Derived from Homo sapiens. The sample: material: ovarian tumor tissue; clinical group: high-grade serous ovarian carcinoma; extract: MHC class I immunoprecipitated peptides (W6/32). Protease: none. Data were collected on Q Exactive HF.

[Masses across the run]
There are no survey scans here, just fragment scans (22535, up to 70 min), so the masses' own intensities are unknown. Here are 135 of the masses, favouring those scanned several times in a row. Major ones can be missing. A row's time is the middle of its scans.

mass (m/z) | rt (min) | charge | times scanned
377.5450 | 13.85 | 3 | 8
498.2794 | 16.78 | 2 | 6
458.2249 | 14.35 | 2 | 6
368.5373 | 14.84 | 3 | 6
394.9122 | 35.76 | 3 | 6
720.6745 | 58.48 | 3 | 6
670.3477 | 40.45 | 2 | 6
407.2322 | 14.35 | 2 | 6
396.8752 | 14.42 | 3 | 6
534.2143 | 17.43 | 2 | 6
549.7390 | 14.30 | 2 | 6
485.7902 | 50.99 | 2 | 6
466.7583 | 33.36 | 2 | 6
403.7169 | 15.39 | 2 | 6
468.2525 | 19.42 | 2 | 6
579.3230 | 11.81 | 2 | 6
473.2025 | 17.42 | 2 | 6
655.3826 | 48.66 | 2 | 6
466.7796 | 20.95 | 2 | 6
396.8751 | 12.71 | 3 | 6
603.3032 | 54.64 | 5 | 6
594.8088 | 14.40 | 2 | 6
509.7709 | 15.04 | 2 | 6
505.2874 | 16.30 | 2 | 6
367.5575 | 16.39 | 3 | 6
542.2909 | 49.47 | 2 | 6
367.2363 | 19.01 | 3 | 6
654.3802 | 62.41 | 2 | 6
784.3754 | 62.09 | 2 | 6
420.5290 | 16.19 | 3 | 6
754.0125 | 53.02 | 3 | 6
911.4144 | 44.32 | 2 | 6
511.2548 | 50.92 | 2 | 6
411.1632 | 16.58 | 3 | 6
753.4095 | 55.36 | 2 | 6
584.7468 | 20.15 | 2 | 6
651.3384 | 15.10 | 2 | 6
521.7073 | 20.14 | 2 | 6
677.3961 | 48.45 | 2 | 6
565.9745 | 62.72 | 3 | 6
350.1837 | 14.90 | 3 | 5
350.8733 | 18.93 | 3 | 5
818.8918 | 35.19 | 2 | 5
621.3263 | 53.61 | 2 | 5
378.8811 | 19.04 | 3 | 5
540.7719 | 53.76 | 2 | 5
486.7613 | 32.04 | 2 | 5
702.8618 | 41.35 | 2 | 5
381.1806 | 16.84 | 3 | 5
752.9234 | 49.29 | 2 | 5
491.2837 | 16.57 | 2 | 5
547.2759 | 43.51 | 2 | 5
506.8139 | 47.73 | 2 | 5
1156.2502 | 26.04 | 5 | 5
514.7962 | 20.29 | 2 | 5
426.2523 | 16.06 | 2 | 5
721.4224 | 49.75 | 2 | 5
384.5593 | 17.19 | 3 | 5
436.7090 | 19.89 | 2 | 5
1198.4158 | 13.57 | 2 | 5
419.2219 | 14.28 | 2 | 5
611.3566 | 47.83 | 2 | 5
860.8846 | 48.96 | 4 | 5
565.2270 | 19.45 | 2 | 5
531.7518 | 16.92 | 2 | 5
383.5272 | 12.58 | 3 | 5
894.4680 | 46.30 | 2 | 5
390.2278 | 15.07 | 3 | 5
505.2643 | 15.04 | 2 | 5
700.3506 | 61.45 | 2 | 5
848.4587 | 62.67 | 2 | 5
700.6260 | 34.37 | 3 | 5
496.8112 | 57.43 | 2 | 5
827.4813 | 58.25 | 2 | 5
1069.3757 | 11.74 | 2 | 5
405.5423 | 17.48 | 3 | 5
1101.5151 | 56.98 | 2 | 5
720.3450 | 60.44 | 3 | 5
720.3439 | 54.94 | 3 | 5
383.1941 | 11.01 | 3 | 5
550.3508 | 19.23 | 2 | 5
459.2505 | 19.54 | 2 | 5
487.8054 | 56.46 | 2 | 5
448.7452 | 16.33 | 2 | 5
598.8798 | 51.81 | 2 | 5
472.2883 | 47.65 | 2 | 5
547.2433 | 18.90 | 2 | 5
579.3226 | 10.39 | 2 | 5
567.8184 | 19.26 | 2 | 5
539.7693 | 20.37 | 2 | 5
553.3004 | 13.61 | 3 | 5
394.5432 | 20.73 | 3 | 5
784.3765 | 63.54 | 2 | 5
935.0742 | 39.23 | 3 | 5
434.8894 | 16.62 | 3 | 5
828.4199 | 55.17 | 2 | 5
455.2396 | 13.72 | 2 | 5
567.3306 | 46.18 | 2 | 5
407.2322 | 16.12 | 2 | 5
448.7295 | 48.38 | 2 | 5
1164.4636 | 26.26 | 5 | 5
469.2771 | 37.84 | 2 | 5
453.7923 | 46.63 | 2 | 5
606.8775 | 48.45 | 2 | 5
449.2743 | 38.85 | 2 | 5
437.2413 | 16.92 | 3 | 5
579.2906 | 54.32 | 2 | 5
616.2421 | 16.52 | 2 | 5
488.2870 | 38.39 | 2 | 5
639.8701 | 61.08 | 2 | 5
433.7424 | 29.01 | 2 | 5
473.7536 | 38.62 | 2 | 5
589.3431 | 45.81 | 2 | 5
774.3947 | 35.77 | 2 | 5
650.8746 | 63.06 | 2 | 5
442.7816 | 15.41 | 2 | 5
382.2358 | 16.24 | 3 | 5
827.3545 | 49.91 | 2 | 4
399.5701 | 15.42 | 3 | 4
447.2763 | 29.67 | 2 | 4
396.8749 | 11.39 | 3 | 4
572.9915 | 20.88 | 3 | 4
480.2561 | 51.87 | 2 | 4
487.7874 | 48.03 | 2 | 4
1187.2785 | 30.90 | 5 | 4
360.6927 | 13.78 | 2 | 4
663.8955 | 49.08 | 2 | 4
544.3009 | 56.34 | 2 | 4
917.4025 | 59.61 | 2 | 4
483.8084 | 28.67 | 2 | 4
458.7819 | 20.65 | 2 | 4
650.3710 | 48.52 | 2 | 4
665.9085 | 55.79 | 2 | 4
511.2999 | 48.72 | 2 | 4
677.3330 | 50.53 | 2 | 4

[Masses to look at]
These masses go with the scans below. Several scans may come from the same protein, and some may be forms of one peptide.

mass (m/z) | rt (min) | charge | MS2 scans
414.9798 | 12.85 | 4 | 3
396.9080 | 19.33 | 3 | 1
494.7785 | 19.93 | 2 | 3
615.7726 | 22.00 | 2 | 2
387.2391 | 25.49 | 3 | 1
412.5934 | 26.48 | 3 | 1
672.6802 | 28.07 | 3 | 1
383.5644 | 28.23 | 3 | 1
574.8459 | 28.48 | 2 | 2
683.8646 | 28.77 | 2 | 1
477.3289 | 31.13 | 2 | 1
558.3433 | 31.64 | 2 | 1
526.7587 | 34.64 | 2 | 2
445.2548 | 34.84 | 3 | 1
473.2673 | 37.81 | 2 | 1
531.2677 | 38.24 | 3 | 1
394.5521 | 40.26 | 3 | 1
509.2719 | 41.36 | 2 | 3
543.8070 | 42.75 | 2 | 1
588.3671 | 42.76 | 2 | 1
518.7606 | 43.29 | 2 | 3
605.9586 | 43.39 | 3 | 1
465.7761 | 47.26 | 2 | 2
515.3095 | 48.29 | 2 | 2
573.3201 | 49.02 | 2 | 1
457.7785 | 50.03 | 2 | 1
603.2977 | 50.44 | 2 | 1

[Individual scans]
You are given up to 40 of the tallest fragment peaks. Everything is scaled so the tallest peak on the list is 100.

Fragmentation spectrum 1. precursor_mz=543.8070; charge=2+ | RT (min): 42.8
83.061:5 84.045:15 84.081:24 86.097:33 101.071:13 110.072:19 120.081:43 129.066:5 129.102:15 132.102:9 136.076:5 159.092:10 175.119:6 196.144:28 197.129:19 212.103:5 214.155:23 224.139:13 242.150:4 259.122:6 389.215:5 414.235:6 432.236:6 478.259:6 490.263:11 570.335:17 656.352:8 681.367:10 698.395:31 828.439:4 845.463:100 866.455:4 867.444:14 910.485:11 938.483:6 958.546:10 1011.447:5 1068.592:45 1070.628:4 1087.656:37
Fragment matches: 84.045 Imm-Q-NH3; 86.097 Imm-L/I; 101.071 a1; 120.081 Imm-F; 132.102 y1; 212.103 internal PN; 214.155 a2; 224.139 b2-H2O; 242.150 b2; 389.215 b3; 414.235 y4; 432.236 internal FQR; 478.259 b8 2+; 570.335 y5; 656.352 b5-NH3; 681.367 y6-NH3; 698.395 y6; 828.439 y7-NH3; 845.463 y7; 866.455 b7-H2O; 867.444 b7-NH3; 938.483 b8-NH3; 958.546 y8
Interpretation: QLFQRPNAL
Confidence: firm, 99%

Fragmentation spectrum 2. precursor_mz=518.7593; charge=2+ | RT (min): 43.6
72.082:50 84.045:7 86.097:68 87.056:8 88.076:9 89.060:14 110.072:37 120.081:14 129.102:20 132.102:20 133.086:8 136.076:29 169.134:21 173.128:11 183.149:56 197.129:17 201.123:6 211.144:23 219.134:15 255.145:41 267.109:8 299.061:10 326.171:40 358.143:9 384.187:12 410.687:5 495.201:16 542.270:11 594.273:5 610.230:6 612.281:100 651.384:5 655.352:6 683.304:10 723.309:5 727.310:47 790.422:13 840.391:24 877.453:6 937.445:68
Fragment matches: 72.082 Imm-V; 84.045 Imm-E-H2O; 86.097 Imm-L/I; 110.072 Imm-H; 169.134 a2; 183.149 internal PL-CO; 197.129 b2; 211.144 internal PL; 255.145 y2; 267.109 internal EH; 326.171 internal PLD; 358.143 internal PME; 384.187 y3; 495.201 internal PMEH; 594.273 y5-H2O; 612.281 y5; 683.304 internal PLDPME; 727.310 y6; 840.391 y7; 937.445 y8
Interpretation: VPLDPMEHV
Confidence: firm, 99%

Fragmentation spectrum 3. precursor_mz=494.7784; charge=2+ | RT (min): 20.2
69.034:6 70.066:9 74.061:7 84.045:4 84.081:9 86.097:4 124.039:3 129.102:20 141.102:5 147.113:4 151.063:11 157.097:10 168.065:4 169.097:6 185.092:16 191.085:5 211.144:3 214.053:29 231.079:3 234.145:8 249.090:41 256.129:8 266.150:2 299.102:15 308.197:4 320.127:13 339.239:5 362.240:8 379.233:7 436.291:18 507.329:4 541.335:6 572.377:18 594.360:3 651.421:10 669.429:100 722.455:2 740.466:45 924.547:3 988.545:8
Fragment matches: 70.066 Imm-P; 74.061 a1; 84.081 Imm-K-NH3; 86.097 Imm-L/I; 129.102 y1-H2O; 141.102 internal AP-CO; 147.113 y1; 169.097 internal AP; 185.092 b2-CH4SO; 211.144 internal PI; 231.079 b2-H2O; 234.145 y2; 249.090 b2; 256.129 b3-CH4SO; 266.150 internal APP; 308.197 internal PPI; 320.127 b3; 339.239 internal PIK; 362.240 y3; 379.233 internal APPI; 436.291 internal PPIK; 572.377 y5; 651.421 y6-H2O; 669.429 y6; 722.455 y7-H2O; 740.466 y7; 988.545 parent
Interpretation: TM[Oxidation]APPIKSK
Confidence: firm, 99%

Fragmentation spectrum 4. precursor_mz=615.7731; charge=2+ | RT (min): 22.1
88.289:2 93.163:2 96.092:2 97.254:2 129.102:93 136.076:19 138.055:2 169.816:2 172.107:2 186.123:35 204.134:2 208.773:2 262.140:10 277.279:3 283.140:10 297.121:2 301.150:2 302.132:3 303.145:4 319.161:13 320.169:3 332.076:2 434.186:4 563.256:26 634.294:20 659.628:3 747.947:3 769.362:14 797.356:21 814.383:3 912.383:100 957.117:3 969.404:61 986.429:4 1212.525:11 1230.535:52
Fragment matches: 136.076 Imm-Y; 186.123 internal GK; 262.140 y2; 301.150 y3-H2O; 302.132 y3-NH3; 303.145 b2-NH3; 319.161 y3; 320.169 b2; 434.186 y4; 563.256 b4; 634.294 b5; 769.362 a6; 797.356 b6; 912.383 b7; 969.404 b8; 1230.535 parent
Interpretation: YRQDAYDGKD
Confidence: firm, 99%

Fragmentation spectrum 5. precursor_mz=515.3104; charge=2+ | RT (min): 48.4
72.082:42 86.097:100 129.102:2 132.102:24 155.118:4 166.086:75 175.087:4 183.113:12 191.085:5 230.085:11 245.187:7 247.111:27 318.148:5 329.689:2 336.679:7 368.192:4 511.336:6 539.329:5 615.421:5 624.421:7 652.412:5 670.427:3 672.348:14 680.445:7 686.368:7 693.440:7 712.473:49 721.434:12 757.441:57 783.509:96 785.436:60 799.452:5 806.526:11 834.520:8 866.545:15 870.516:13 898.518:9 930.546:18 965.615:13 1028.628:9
Fragment matches: 72.082 Imm-V; 86.097 Imm-L/I; 132.102 y1; 183.113 b2-CH4SO; 245.187 y2; 247.111 b2; 318.148 b3; 336.679 b6 2+; 615.421 y5; 672.348 b6; 712.473 y6; 721.434 b7-CH4SO; 757.441 a7; 783.509 y7; 785.436 b7; 834.520 b8-CH4SO; 866.545 y8-CH4SO; 898.518 b8; 930.546 y8
Interpretation: VM[Oxidation]APRTLLL
Confidence: firm, 99%

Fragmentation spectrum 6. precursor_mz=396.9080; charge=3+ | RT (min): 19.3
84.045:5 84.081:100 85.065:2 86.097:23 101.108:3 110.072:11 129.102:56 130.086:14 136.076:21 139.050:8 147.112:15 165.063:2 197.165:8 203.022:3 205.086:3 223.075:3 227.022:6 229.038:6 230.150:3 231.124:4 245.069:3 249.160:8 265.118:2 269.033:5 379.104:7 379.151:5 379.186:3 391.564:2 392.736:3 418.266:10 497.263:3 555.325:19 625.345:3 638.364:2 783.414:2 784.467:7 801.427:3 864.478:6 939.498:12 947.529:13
Fragment matches: 84.081 Imm-K-NH3; 86.097 Imm-L/I; 101.108 a1; 110.072 Imm-H; 129.102 y1-H2O; 130.086 y1-NH3; 136.076 Imm-Y; 147.112 y1; 392.736 y7 2+; 418.266 y4; 555.325 y5; 784.467 y7; 947.529 y8
Interpretation: KLYTKHGTLK
Confidence: firm, 99%

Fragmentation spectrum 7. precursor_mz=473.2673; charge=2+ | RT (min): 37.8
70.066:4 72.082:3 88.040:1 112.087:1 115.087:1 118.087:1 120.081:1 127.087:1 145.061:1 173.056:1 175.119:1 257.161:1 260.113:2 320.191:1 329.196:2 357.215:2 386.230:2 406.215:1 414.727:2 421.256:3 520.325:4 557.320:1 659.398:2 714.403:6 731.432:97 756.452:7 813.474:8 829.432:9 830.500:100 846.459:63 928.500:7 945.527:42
Fragment matches: 70.066 Imm-P; 72.082 Imm-V; 88.040 a1; 112.087 Imm-R-NH3; 118.087 y1; 120.081 Imm-F; 145.061 a2; 173.056 b2; 257.161 y2-NH3; 406.215 b7-NH3 2+; 414.727 b7 2+; 421.256 y3; 520.325 y4; 659.398 y5-NH3; 756.452 y6-NH3; 813.474 y7-NH3; 830.500 y7; 945.527 parent
Interpretation: DGPRVFRV
Confidence: firm, 99%

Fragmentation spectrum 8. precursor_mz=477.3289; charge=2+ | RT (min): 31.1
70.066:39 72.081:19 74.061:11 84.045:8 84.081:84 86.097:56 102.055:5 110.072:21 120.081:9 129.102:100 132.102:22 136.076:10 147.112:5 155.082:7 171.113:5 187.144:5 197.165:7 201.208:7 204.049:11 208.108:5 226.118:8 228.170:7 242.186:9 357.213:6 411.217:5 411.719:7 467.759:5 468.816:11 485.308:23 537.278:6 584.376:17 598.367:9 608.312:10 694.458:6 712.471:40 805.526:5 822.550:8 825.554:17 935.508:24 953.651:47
Fragment matches: 70.066 Imm-P; 72.081 Imm-V; 84.081 Imm-K-NH3; 86.097 Imm-L/I; 132.102 y1; 226.118 internal GPA; 242.186 b2; 357.213 y4; 468.816 parent-NH3 2+; 485.308 y5; 584.376 y6; 712.471 y7; 805.526 b8-NH3; 822.550 b8; 825.554 y8; 953.651 parent
Interpretation: KLKVKGPAL
Confidence: firm, 99%

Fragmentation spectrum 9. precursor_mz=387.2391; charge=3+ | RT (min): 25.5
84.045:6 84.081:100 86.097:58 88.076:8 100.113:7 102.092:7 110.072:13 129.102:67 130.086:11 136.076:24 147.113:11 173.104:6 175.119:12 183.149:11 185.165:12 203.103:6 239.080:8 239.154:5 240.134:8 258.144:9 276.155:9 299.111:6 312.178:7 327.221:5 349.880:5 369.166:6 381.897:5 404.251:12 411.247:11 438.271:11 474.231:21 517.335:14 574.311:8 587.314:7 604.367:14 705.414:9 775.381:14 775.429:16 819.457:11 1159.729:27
Fragment matches: 84.045 Imm-E-H2O; 84.081 Imm-K-NH3; 86.097 Imm-L/I; 129.102 y1-H2O; 130.086 y1-NH3; 147.113 y1; 258.144 y2-H2O; 276.155 y2; 404.251 y3; 438.271 b4-NH3; 517.335 y4; 604.367 y5; 705.414 y6; 819.457 y7
Interpretation: KVLNTSLKEK
Confidence: firm, 99%

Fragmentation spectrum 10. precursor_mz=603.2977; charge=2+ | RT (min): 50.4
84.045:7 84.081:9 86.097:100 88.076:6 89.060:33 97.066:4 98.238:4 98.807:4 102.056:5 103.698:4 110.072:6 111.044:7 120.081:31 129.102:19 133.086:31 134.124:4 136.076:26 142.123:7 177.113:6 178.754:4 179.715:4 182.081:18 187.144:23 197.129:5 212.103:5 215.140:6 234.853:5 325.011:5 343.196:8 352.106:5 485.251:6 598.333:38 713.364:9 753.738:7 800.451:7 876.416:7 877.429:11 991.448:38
Fragment matches: 86.097 Imm-L/I; 120.081 Imm-F; 136.076 Imm-Y; 182.081 y1; 187.144 a2; 197.129 b2-H2O; 215.140 b2; 485.251 y3; 598.333 y4; 713.364 y5; 876.416 y6; 877.429 b7; 991.448 y7
Interpretation: LTDYDIRFY
Confidence: firm, 99%

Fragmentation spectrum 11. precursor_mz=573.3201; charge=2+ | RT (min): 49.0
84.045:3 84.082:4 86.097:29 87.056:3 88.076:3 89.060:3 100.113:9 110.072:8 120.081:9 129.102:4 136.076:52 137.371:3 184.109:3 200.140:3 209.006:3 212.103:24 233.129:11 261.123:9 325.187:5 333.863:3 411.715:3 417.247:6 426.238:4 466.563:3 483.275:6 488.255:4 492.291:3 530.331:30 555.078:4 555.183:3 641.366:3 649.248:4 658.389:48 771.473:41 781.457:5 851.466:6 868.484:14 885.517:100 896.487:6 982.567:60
Fragment matches: 84.045 Imm-E-H2O; 86.097 Imm-L/I; 87.056 Imm-N; 136.076 Imm-Y; 184.109 internal PN-CO; 212.103 internal PN; 233.129 a2; 261.123 b2; 325.187 internal PNL; 417.247 y3; 483.275 y8-NH3 2+; 488.255 b4; 530.331 y4; 641.366 y5-NH3; 658.389 y5; 771.473 y6; 885.517 y7; 982.567 y8
Interpretation: YPNLQLREI
Confidence: firm, 99%

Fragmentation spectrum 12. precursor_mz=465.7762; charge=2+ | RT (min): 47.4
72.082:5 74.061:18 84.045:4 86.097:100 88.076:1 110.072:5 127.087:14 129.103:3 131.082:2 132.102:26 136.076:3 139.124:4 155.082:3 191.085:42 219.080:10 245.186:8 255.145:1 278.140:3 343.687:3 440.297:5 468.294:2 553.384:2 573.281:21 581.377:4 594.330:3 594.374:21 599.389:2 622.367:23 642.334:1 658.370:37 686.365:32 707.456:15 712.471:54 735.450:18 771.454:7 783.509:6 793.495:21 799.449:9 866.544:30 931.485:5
Relative to scan 5, the neutral mass is about 99.07 Da lighter. Shared peaks include scan 5's y1, y2, y6 and y7. Shifted by that mass: that scan's b3 to 219.080 (b2 here), b6 to 573.281 (b5 here), b7 to 686.365 (b6 here), b8 to 799.449 (b7 here).
Fragment matches: 74.061 Imm-T; 86.097 Imm-L/I; 132.102 y1; 155.082 b2-CH4SO; 191.085 a2; 219.080 b2; 245.186 y2; 278.140 b5-H2O 2+; 343.687 b6 2+; 468.294 internal PRTL; 573.281 b5; 581.377 internal PRTLL; 622.367 b6-CH4SO; 658.370 a6; 686.365 b6; 712.471 y6; 735.450 b7-CH4SO; 771.454 a7; 783.509 y7; 799.449 b7
Interpretation: M[Oxidation]APRTLLL
Confidence: firm, 99%

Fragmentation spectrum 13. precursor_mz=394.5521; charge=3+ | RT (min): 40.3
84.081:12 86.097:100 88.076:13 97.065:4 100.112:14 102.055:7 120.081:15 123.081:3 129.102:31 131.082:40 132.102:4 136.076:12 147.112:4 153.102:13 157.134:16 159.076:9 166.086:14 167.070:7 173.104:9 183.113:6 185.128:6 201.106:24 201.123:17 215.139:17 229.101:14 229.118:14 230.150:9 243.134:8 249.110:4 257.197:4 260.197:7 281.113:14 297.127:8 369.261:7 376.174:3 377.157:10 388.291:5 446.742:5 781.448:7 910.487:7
Fragment matches: 84.081 Imm-K-NH3; 86.097 Imm-L/I; 102.055 Imm-E; 131.082 a2; 132.102 y1; 136.076 Imm-Y; 159.076 b2; 260.197 y2; 388.291 y3; 446.742 y7-H2O 2+; 781.448 y6; 910.487 y7
Interpretation: SALEEYTKKL
Confidence: firm, 99%

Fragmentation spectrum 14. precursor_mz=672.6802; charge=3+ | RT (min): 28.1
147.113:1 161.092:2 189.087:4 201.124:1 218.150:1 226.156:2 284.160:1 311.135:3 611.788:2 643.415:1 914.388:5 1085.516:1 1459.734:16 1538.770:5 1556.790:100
Fragment matches: 147.113 y1; 161.092 a2; 189.087 b2; 201.124 y2-NH3; 218.150 y2; 226.156 internal PK; 284.160 b3-H2O; 643.415 y6; 1459.734 y14; 1538.770 y15-H2O; 1556.790 y15
Interpretation: TSLSAPPNSSSTENPKTVAK
Confidence: good, 90%

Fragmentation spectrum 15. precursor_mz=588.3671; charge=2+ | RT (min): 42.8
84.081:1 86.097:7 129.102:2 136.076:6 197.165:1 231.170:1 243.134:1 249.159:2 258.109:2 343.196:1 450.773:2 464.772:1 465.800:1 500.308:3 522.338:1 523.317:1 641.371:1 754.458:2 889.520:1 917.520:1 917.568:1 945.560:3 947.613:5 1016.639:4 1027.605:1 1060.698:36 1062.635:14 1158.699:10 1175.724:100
Fragment matches: 84.081 Imm-K-NH3; 86.097 Imm-L/I; 136.076 Imm-Y; 231.170 y2; 464.772 b7-NH3 2+; 465.800 y7-NH3 2+; 522.338 y8-NH3 2+; 523.317 b4-H2O; 917.568 a7; 945.560 b7; 947.613 y7; 1027.605 b8-NH3; 1060.698 y8; 1175.724 parent
Interpretation: DLRRKLYVL
Confidence: good, 90%

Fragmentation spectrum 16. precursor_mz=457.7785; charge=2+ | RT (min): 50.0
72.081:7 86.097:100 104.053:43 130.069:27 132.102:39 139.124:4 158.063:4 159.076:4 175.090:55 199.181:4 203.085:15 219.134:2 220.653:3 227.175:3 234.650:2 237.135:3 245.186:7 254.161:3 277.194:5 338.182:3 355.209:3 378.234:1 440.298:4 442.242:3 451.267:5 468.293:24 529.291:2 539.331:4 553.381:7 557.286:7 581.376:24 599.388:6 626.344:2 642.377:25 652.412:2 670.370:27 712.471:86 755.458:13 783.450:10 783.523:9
Relative to scan 12, this peptide measures about 16.00 Da lighter. Shared peaks include scan 12's y1, y2 and y6. Shifted by that mass: that scan's b2 to 203.085, b5 to 557.286, b6 to 670.370, b7 to 783.450.
Fragment matches: 86.097 Imm-L/I; 104.053 Imm-M; 132.102 y1; 175.090 a2; 203.085 b2; 227.175 y2-H2O; 245.186 y2; 254.161 internal PR; 355.209 internal PRT; 468.293 internal PRTL; 529.291 a5; 557.286 b5; 581.376 internal PRTLL; 642.377 a6; 670.370 b6; 712.471 y6; 755.458 a7; 783.450 b7
Interpretation: MAPRTLLL
Confidence: firm, 98%

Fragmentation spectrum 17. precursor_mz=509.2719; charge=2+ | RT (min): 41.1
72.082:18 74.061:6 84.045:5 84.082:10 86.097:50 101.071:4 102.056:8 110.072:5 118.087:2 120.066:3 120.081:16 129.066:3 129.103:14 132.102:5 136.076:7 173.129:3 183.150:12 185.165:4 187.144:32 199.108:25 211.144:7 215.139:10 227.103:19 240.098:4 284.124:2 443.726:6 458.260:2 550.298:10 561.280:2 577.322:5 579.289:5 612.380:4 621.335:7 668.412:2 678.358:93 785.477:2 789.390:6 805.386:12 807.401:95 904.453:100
Fragment matches: 72.082 Imm-V; 84.045 Imm-E-H2O; 86.097 Imm-L/I; 101.071 internal GA-CO; 102.056 Imm-E; 118.087 y1; 120.081 Imm-F; 129.066 internal GA; 183.150 a2; 199.108 internal PE-CO; 211.144 b2; 227.103 internal PE; 284.124 internal PEG; 443.726 y8-H2O 2+; 550.298 y4; 621.335 y5; 678.358 y6; 789.390 y7-H2O; 807.401 y7; 904.453 y8
Interpretation: LPEGAFREV
Confidence: firm, 99%

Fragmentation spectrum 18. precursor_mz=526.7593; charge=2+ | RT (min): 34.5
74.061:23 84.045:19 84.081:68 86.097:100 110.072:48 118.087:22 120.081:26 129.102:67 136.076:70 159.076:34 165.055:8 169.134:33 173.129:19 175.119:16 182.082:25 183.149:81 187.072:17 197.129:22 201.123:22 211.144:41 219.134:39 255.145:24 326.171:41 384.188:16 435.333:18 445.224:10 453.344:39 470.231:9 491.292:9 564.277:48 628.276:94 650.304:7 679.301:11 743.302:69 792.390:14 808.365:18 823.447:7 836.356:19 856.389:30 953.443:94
Relative to scan 2, the neutral mass is about 16.00 Da heavier. Recurring here: that scan's b2, y2 and y3. Moved by the same mass: scan 2's y5 to 628.276, y6 to 743.302, y7 to 856.389, y8 to 953.443.
Fragment matches: 84.045 Imm-E-H2O; 86.097 Imm-L/I; 110.072 Imm-H; 118.087 y1; 169.134 a2; 197.129 b2; 255.145 y2; 326.171 internal PLD; 384.188 y3; 564.277 y5-CH4SO; 628.276 y5; 679.301 y6-CH4SO; 743.302 y6; 792.390 y7-CH4SO; 856.389 y7; 953.443 y8
Interpretation: VPLDPM[Oxidation]EHV
Confidence: firm, 99%

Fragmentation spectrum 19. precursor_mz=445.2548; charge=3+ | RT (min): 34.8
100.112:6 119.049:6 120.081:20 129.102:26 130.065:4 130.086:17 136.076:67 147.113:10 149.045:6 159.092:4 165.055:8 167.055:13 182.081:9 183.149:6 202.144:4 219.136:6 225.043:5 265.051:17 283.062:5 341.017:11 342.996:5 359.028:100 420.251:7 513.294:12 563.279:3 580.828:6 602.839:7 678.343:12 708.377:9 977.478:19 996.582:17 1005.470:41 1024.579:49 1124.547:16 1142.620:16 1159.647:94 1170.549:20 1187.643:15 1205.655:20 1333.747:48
Fragment matches: 129.102 y1-H2O; 130.086 y1-NH3; 136.076 Imm-Y; 147.113 y1; 159.092 Imm-W; 420.251 b7 2+; 513.294 b4; 708.377 y6; 996.582 a9; 1024.579 b9; 1159.647 a10; 1187.643 b10; 1333.747 parent
Interpretation: RIWGLGRQGYK
Confidence: firm, 99%

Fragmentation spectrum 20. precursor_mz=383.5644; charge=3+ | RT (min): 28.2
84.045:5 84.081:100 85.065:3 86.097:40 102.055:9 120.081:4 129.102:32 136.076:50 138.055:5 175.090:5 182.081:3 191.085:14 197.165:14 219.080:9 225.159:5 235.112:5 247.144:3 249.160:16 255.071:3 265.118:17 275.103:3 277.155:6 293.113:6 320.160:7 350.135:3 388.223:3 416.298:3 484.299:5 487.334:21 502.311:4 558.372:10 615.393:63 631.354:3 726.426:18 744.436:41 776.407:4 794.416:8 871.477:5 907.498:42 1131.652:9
Fragment matches: 84.045 Imm-E-H2O; 84.081 Imm-K-NH3; 86.097 Imm-L/I; 102.055 Imm-E; 136.076 Imm-Y; 225.159 b2-NH3; 249.160 internal IY-CO; 265.118 internal YE-CO; 275.103 internal YE-H2O; 277.155 internal IY; 293.113 internal YE; 350.135 internal YEG; 388.223 b3-NH3; 416.298 y3; 487.334 y4; 558.372 y5; 615.393 y6; 726.426 y7-H2O; 744.436 y7; 871.477 b8-H2O; 907.498 y8
Interpretation: KIYEGAARKL
Confidence: firm, 99%

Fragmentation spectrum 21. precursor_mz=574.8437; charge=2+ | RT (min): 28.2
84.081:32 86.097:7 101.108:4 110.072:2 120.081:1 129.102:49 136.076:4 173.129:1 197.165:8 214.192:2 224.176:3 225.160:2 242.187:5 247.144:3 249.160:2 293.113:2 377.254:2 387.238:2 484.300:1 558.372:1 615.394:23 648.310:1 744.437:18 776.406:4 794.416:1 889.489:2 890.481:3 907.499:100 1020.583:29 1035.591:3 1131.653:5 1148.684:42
The same neutral mass as scan 20, in a different charge state and at about the same time. Shared peaks include scan 20's y5, y6, y7 and y8.
Fragment matches: 84.081 Imm-K-NH3; 86.097 Imm-L/I; 101.108 a1; 136.076 Imm-Y; 214.192 a2; 224.176 b2-H2O; 225.160 b2-NH3; 242.187 b2; 293.113 internal YE; 377.254 a3; 387.238 b3-H2O; 558.372 y5; 615.394 y6; 744.437 y7; 889.489 b8; 907.499 y8; 1020.583 y9; 1148.684 parent
Interpretation: KIYEGAARKL
Confidence: firm, 99%

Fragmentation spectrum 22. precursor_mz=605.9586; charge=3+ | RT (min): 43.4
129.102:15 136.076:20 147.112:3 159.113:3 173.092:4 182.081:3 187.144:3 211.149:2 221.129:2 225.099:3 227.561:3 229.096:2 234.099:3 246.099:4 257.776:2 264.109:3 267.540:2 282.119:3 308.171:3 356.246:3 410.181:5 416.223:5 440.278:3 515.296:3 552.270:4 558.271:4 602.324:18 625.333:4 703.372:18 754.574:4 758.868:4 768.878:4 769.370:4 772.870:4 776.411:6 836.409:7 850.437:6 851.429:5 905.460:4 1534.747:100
Fragment matches: 136.076 Imm-Y; 173.092 y2; 225.099 internal SH; 264.109 b3-H2O; 282.119 b3; 410.181 b7 2+; 416.223 y4; 515.296 y5; 602.324 y6; 703.372 y7; 758.868 y13-H2O 2+; 836.409 y14 2+; 850.437 y8; 1534.747 y13
Interpretation: GSHSMRYFFTSVSRPG
Confidence: firm, 99%

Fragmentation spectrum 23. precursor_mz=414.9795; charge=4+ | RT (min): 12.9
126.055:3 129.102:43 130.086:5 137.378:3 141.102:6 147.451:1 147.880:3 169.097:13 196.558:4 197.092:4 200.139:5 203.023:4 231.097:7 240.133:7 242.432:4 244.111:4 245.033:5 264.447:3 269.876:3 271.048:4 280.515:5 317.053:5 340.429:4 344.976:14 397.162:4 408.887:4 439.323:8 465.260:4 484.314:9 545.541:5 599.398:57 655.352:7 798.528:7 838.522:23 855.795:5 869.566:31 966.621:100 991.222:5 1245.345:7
Fragment matches: 129.102 y1-H2O; 130.086 y1-NH3; 141.102 internal AP-CO; 169.097 internal AP; 200.139 y2-H2O; 231.097 b2; 240.133 internal APA; 599.398 y5; 798.528 y7; 869.566 y8; 966.621 y9
Interpretation: TENSTSAPAAKPKRAK
Confidence: good, 90%

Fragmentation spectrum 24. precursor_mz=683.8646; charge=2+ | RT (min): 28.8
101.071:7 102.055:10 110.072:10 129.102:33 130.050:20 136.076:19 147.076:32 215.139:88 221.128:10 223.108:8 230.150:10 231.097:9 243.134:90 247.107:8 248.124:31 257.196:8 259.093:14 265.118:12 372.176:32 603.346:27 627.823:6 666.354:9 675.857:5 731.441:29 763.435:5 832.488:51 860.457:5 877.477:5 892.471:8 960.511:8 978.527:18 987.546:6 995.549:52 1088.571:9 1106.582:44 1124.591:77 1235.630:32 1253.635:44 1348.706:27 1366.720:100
Fragment matches: 101.071 Imm-Q; 102.055 Imm-E; 130.050 y1-NH3; 136.076 Imm-Y; 147.076 y1; 215.139 a2; 230.150 internal TK; 231.097 y2-NH3; 243.134 b2; 247.107 internal YT-H2O; 248.124 y2; 257.196 internal KK; 259.093 internal EE; 265.118 internal YT; 372.176 b3; 603.346 y5; 731.441 y6; 832.488 y7; 892.471 b7; 978.527 y8-NH3; 987.546 b8-H2O; 995.549 y8; 1106.582 y9-H2O; 1124.591 y9; 1235.630 y10-H2O; 1253.635 y10; 1366.720 parent
Interpretation: LEEYTKKLNTQ
Confidence: firm, 99%

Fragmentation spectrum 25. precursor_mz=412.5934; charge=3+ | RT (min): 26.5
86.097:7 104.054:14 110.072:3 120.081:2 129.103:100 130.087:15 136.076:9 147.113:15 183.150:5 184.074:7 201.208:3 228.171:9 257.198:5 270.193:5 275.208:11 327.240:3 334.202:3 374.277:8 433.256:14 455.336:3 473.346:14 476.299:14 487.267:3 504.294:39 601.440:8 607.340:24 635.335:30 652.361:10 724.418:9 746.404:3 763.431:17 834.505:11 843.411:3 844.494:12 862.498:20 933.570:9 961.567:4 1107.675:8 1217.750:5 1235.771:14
Fragment matches: 86.097 Imm-L/I; 104.054 Imm-M; 129.103 y1-H2O; 130.087 y1-NH3; 136.076 Imm-Y; 147.113 y1; 228.171 internal KV; 257.198 y2-H2O; 270.193 b2; 275.208 y2; 327.240 internal KVV; 374.277 y3; 433.256 b3; 455.336 y4-H2O; 473.346 y4; 476.299 a4; 487.267 b4-NH3; 504.294 b4; 601.440 y5; 607.340 a5; 635.335 b5; 746.404 b6-NH3; 763.431 b6; 834.505 a7; 844.494 b7-H2O; 862.498 b7; 933.570 a8; 961.567 b8; 1235.771 parent
Interpretation: RIYAMKVVKK
Confidence: firm, 99%

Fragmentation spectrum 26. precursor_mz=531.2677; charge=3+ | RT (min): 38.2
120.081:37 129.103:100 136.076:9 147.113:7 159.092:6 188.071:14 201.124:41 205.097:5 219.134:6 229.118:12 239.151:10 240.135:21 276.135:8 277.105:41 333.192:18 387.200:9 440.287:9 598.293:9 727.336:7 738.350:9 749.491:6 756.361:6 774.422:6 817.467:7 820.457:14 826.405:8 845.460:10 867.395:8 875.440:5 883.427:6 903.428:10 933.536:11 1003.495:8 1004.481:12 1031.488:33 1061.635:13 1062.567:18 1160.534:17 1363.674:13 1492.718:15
Fragment matches: 120.081 Imm-F; 159.092 Imm-W; 201.124 a2; 205.097 y1; 229.118 b2; 333.192 y2; 387.200 internal ETR; 738.350 y13-NH3 2+; 826.405 b8; 883.427 b9; 1363.674 y12; 1492.718 y13
Interpretation: VETRPAGDGTFQKW
Confidence: good, 90%

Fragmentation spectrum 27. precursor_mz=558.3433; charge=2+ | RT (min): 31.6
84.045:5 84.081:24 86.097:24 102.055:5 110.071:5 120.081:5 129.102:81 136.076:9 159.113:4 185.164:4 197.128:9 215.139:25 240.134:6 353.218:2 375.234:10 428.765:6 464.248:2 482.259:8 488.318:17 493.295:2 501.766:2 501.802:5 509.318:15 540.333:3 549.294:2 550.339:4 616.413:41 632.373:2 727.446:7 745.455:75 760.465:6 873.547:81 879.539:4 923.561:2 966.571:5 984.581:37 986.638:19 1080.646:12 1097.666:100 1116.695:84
Fragment matches: 84.045 Imm-E-H2O; 84.081 Imm-K-NH3; 86.097 Imm-L/I; 102.055 a1; 215.139 a2; 353.218 b3-H2O; 375.234 y3; 428.765 y7-NH3 2+; 482.259 b4-H2O; 488.318 y4; 616.413 y5; 727.446 y6-H2O; 745.455 y6; 873.547 y7; 879.539 b7-H2O; 966.571 b8-H2O; 984.581 b8; 986.638 y8
Interpretation: ELKEKLRSI
Confidence: firm, 99%

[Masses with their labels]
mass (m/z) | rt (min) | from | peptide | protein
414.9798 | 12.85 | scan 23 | TENSTSAPAAKPKRAK | H1-0
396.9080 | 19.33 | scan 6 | KLYTKHGTLK | NOMO1 (or a close relative)
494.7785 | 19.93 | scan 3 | TM[Oxidation]APPIKSK | RIN2
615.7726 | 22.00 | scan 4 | YRQDAYDGKD | HLA-A
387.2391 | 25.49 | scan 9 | KVLNTSLKEK | IFI16
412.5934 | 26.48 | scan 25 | RIYAMKVVKK | PRKCI
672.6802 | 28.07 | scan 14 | TSLSAPPNSSSTENPKTVAK | IFI16
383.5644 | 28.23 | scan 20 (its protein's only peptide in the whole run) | KIYEGAARKL | COMMD2 (rests on one peptide)
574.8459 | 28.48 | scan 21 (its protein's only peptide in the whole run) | KIYEGAARKL | COMMD2 (rests on one peptide)
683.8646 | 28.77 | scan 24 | LEEYTKKLNTQ | APOA1
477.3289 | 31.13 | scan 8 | KLKVKGPAL | IFI16
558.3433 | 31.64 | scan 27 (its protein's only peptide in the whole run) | ELKEKLRSI | LRPAP1 (rests on one peptide)
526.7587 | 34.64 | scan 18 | VPLDPM[Oxidation]EHV | PUM1
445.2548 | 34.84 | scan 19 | RIWGLGRQGYK | PRKCI
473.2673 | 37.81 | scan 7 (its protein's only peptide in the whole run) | DGPRVFRV | FARSA (rests on one peptide)
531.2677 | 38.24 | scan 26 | VETRPAGDGTFQKW | HLA-A (or a close relative)
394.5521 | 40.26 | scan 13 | SALEEYTKKL | APOA1
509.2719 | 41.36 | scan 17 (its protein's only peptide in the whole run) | LPEGAFREV | ISLR (rests on one peptide)
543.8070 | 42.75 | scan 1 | QLFQRPNAL | PUM1
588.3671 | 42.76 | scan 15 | DLRRKLYVL | HPS1
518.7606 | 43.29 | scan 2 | VPLDPMEHV | PUM1
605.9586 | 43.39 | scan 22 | GSHSMRYFFTSVSRPG | HLA-A
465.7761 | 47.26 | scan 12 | M[Oxidation]APRTLLL | HLA-A (or a close relative)
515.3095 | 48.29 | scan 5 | VM[Oxidation]APRTLLL | HLA-A
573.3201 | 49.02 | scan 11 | YPNLQLREI | PUM1
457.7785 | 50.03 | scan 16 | MAPRTLLL | HLA-A (or a close relative)
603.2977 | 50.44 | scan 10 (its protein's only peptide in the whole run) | LTDYDIRFY | CSNK2A1 (or a close relative) (rests on one peptide)

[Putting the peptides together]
- Scans 1, 2, 11 and 18: 3 peptides of Pumilio homolog 1 (PUM1, Q14671). These scans cover residues 345-353, 386-394 and 841-849 of its 1186 residues.
- Scans 4, 5, 12, 16, 22 and 26: 5 peptides of HLA class I histocompatibility antigen, A alpha chain (HLA-A, P04439). These scans cover residues 3-11, 25-40, 137-146 and 255-268 of its 365 residues. 2 of the peptides could also come from a close relative.
- Scans 8, 9 and 14: 3 peptides of Gamma-interferon-inducible protein 16 (IFI16, Q16666). These scans cover residues 86-94, 171-190 and 243-252 of its 785 residues.
- Scans 13 and 24: 2 peptides of Apolipoprotein A-I (APOA1, P02647). These scans cover residues 255-267 of its 267 residues.
- Scans 19 and 25: 2 peptides of Protein kinase C iota type (PRKCI, P41743). These scans cover residues 160-170 and 278-287 of its 596 residues.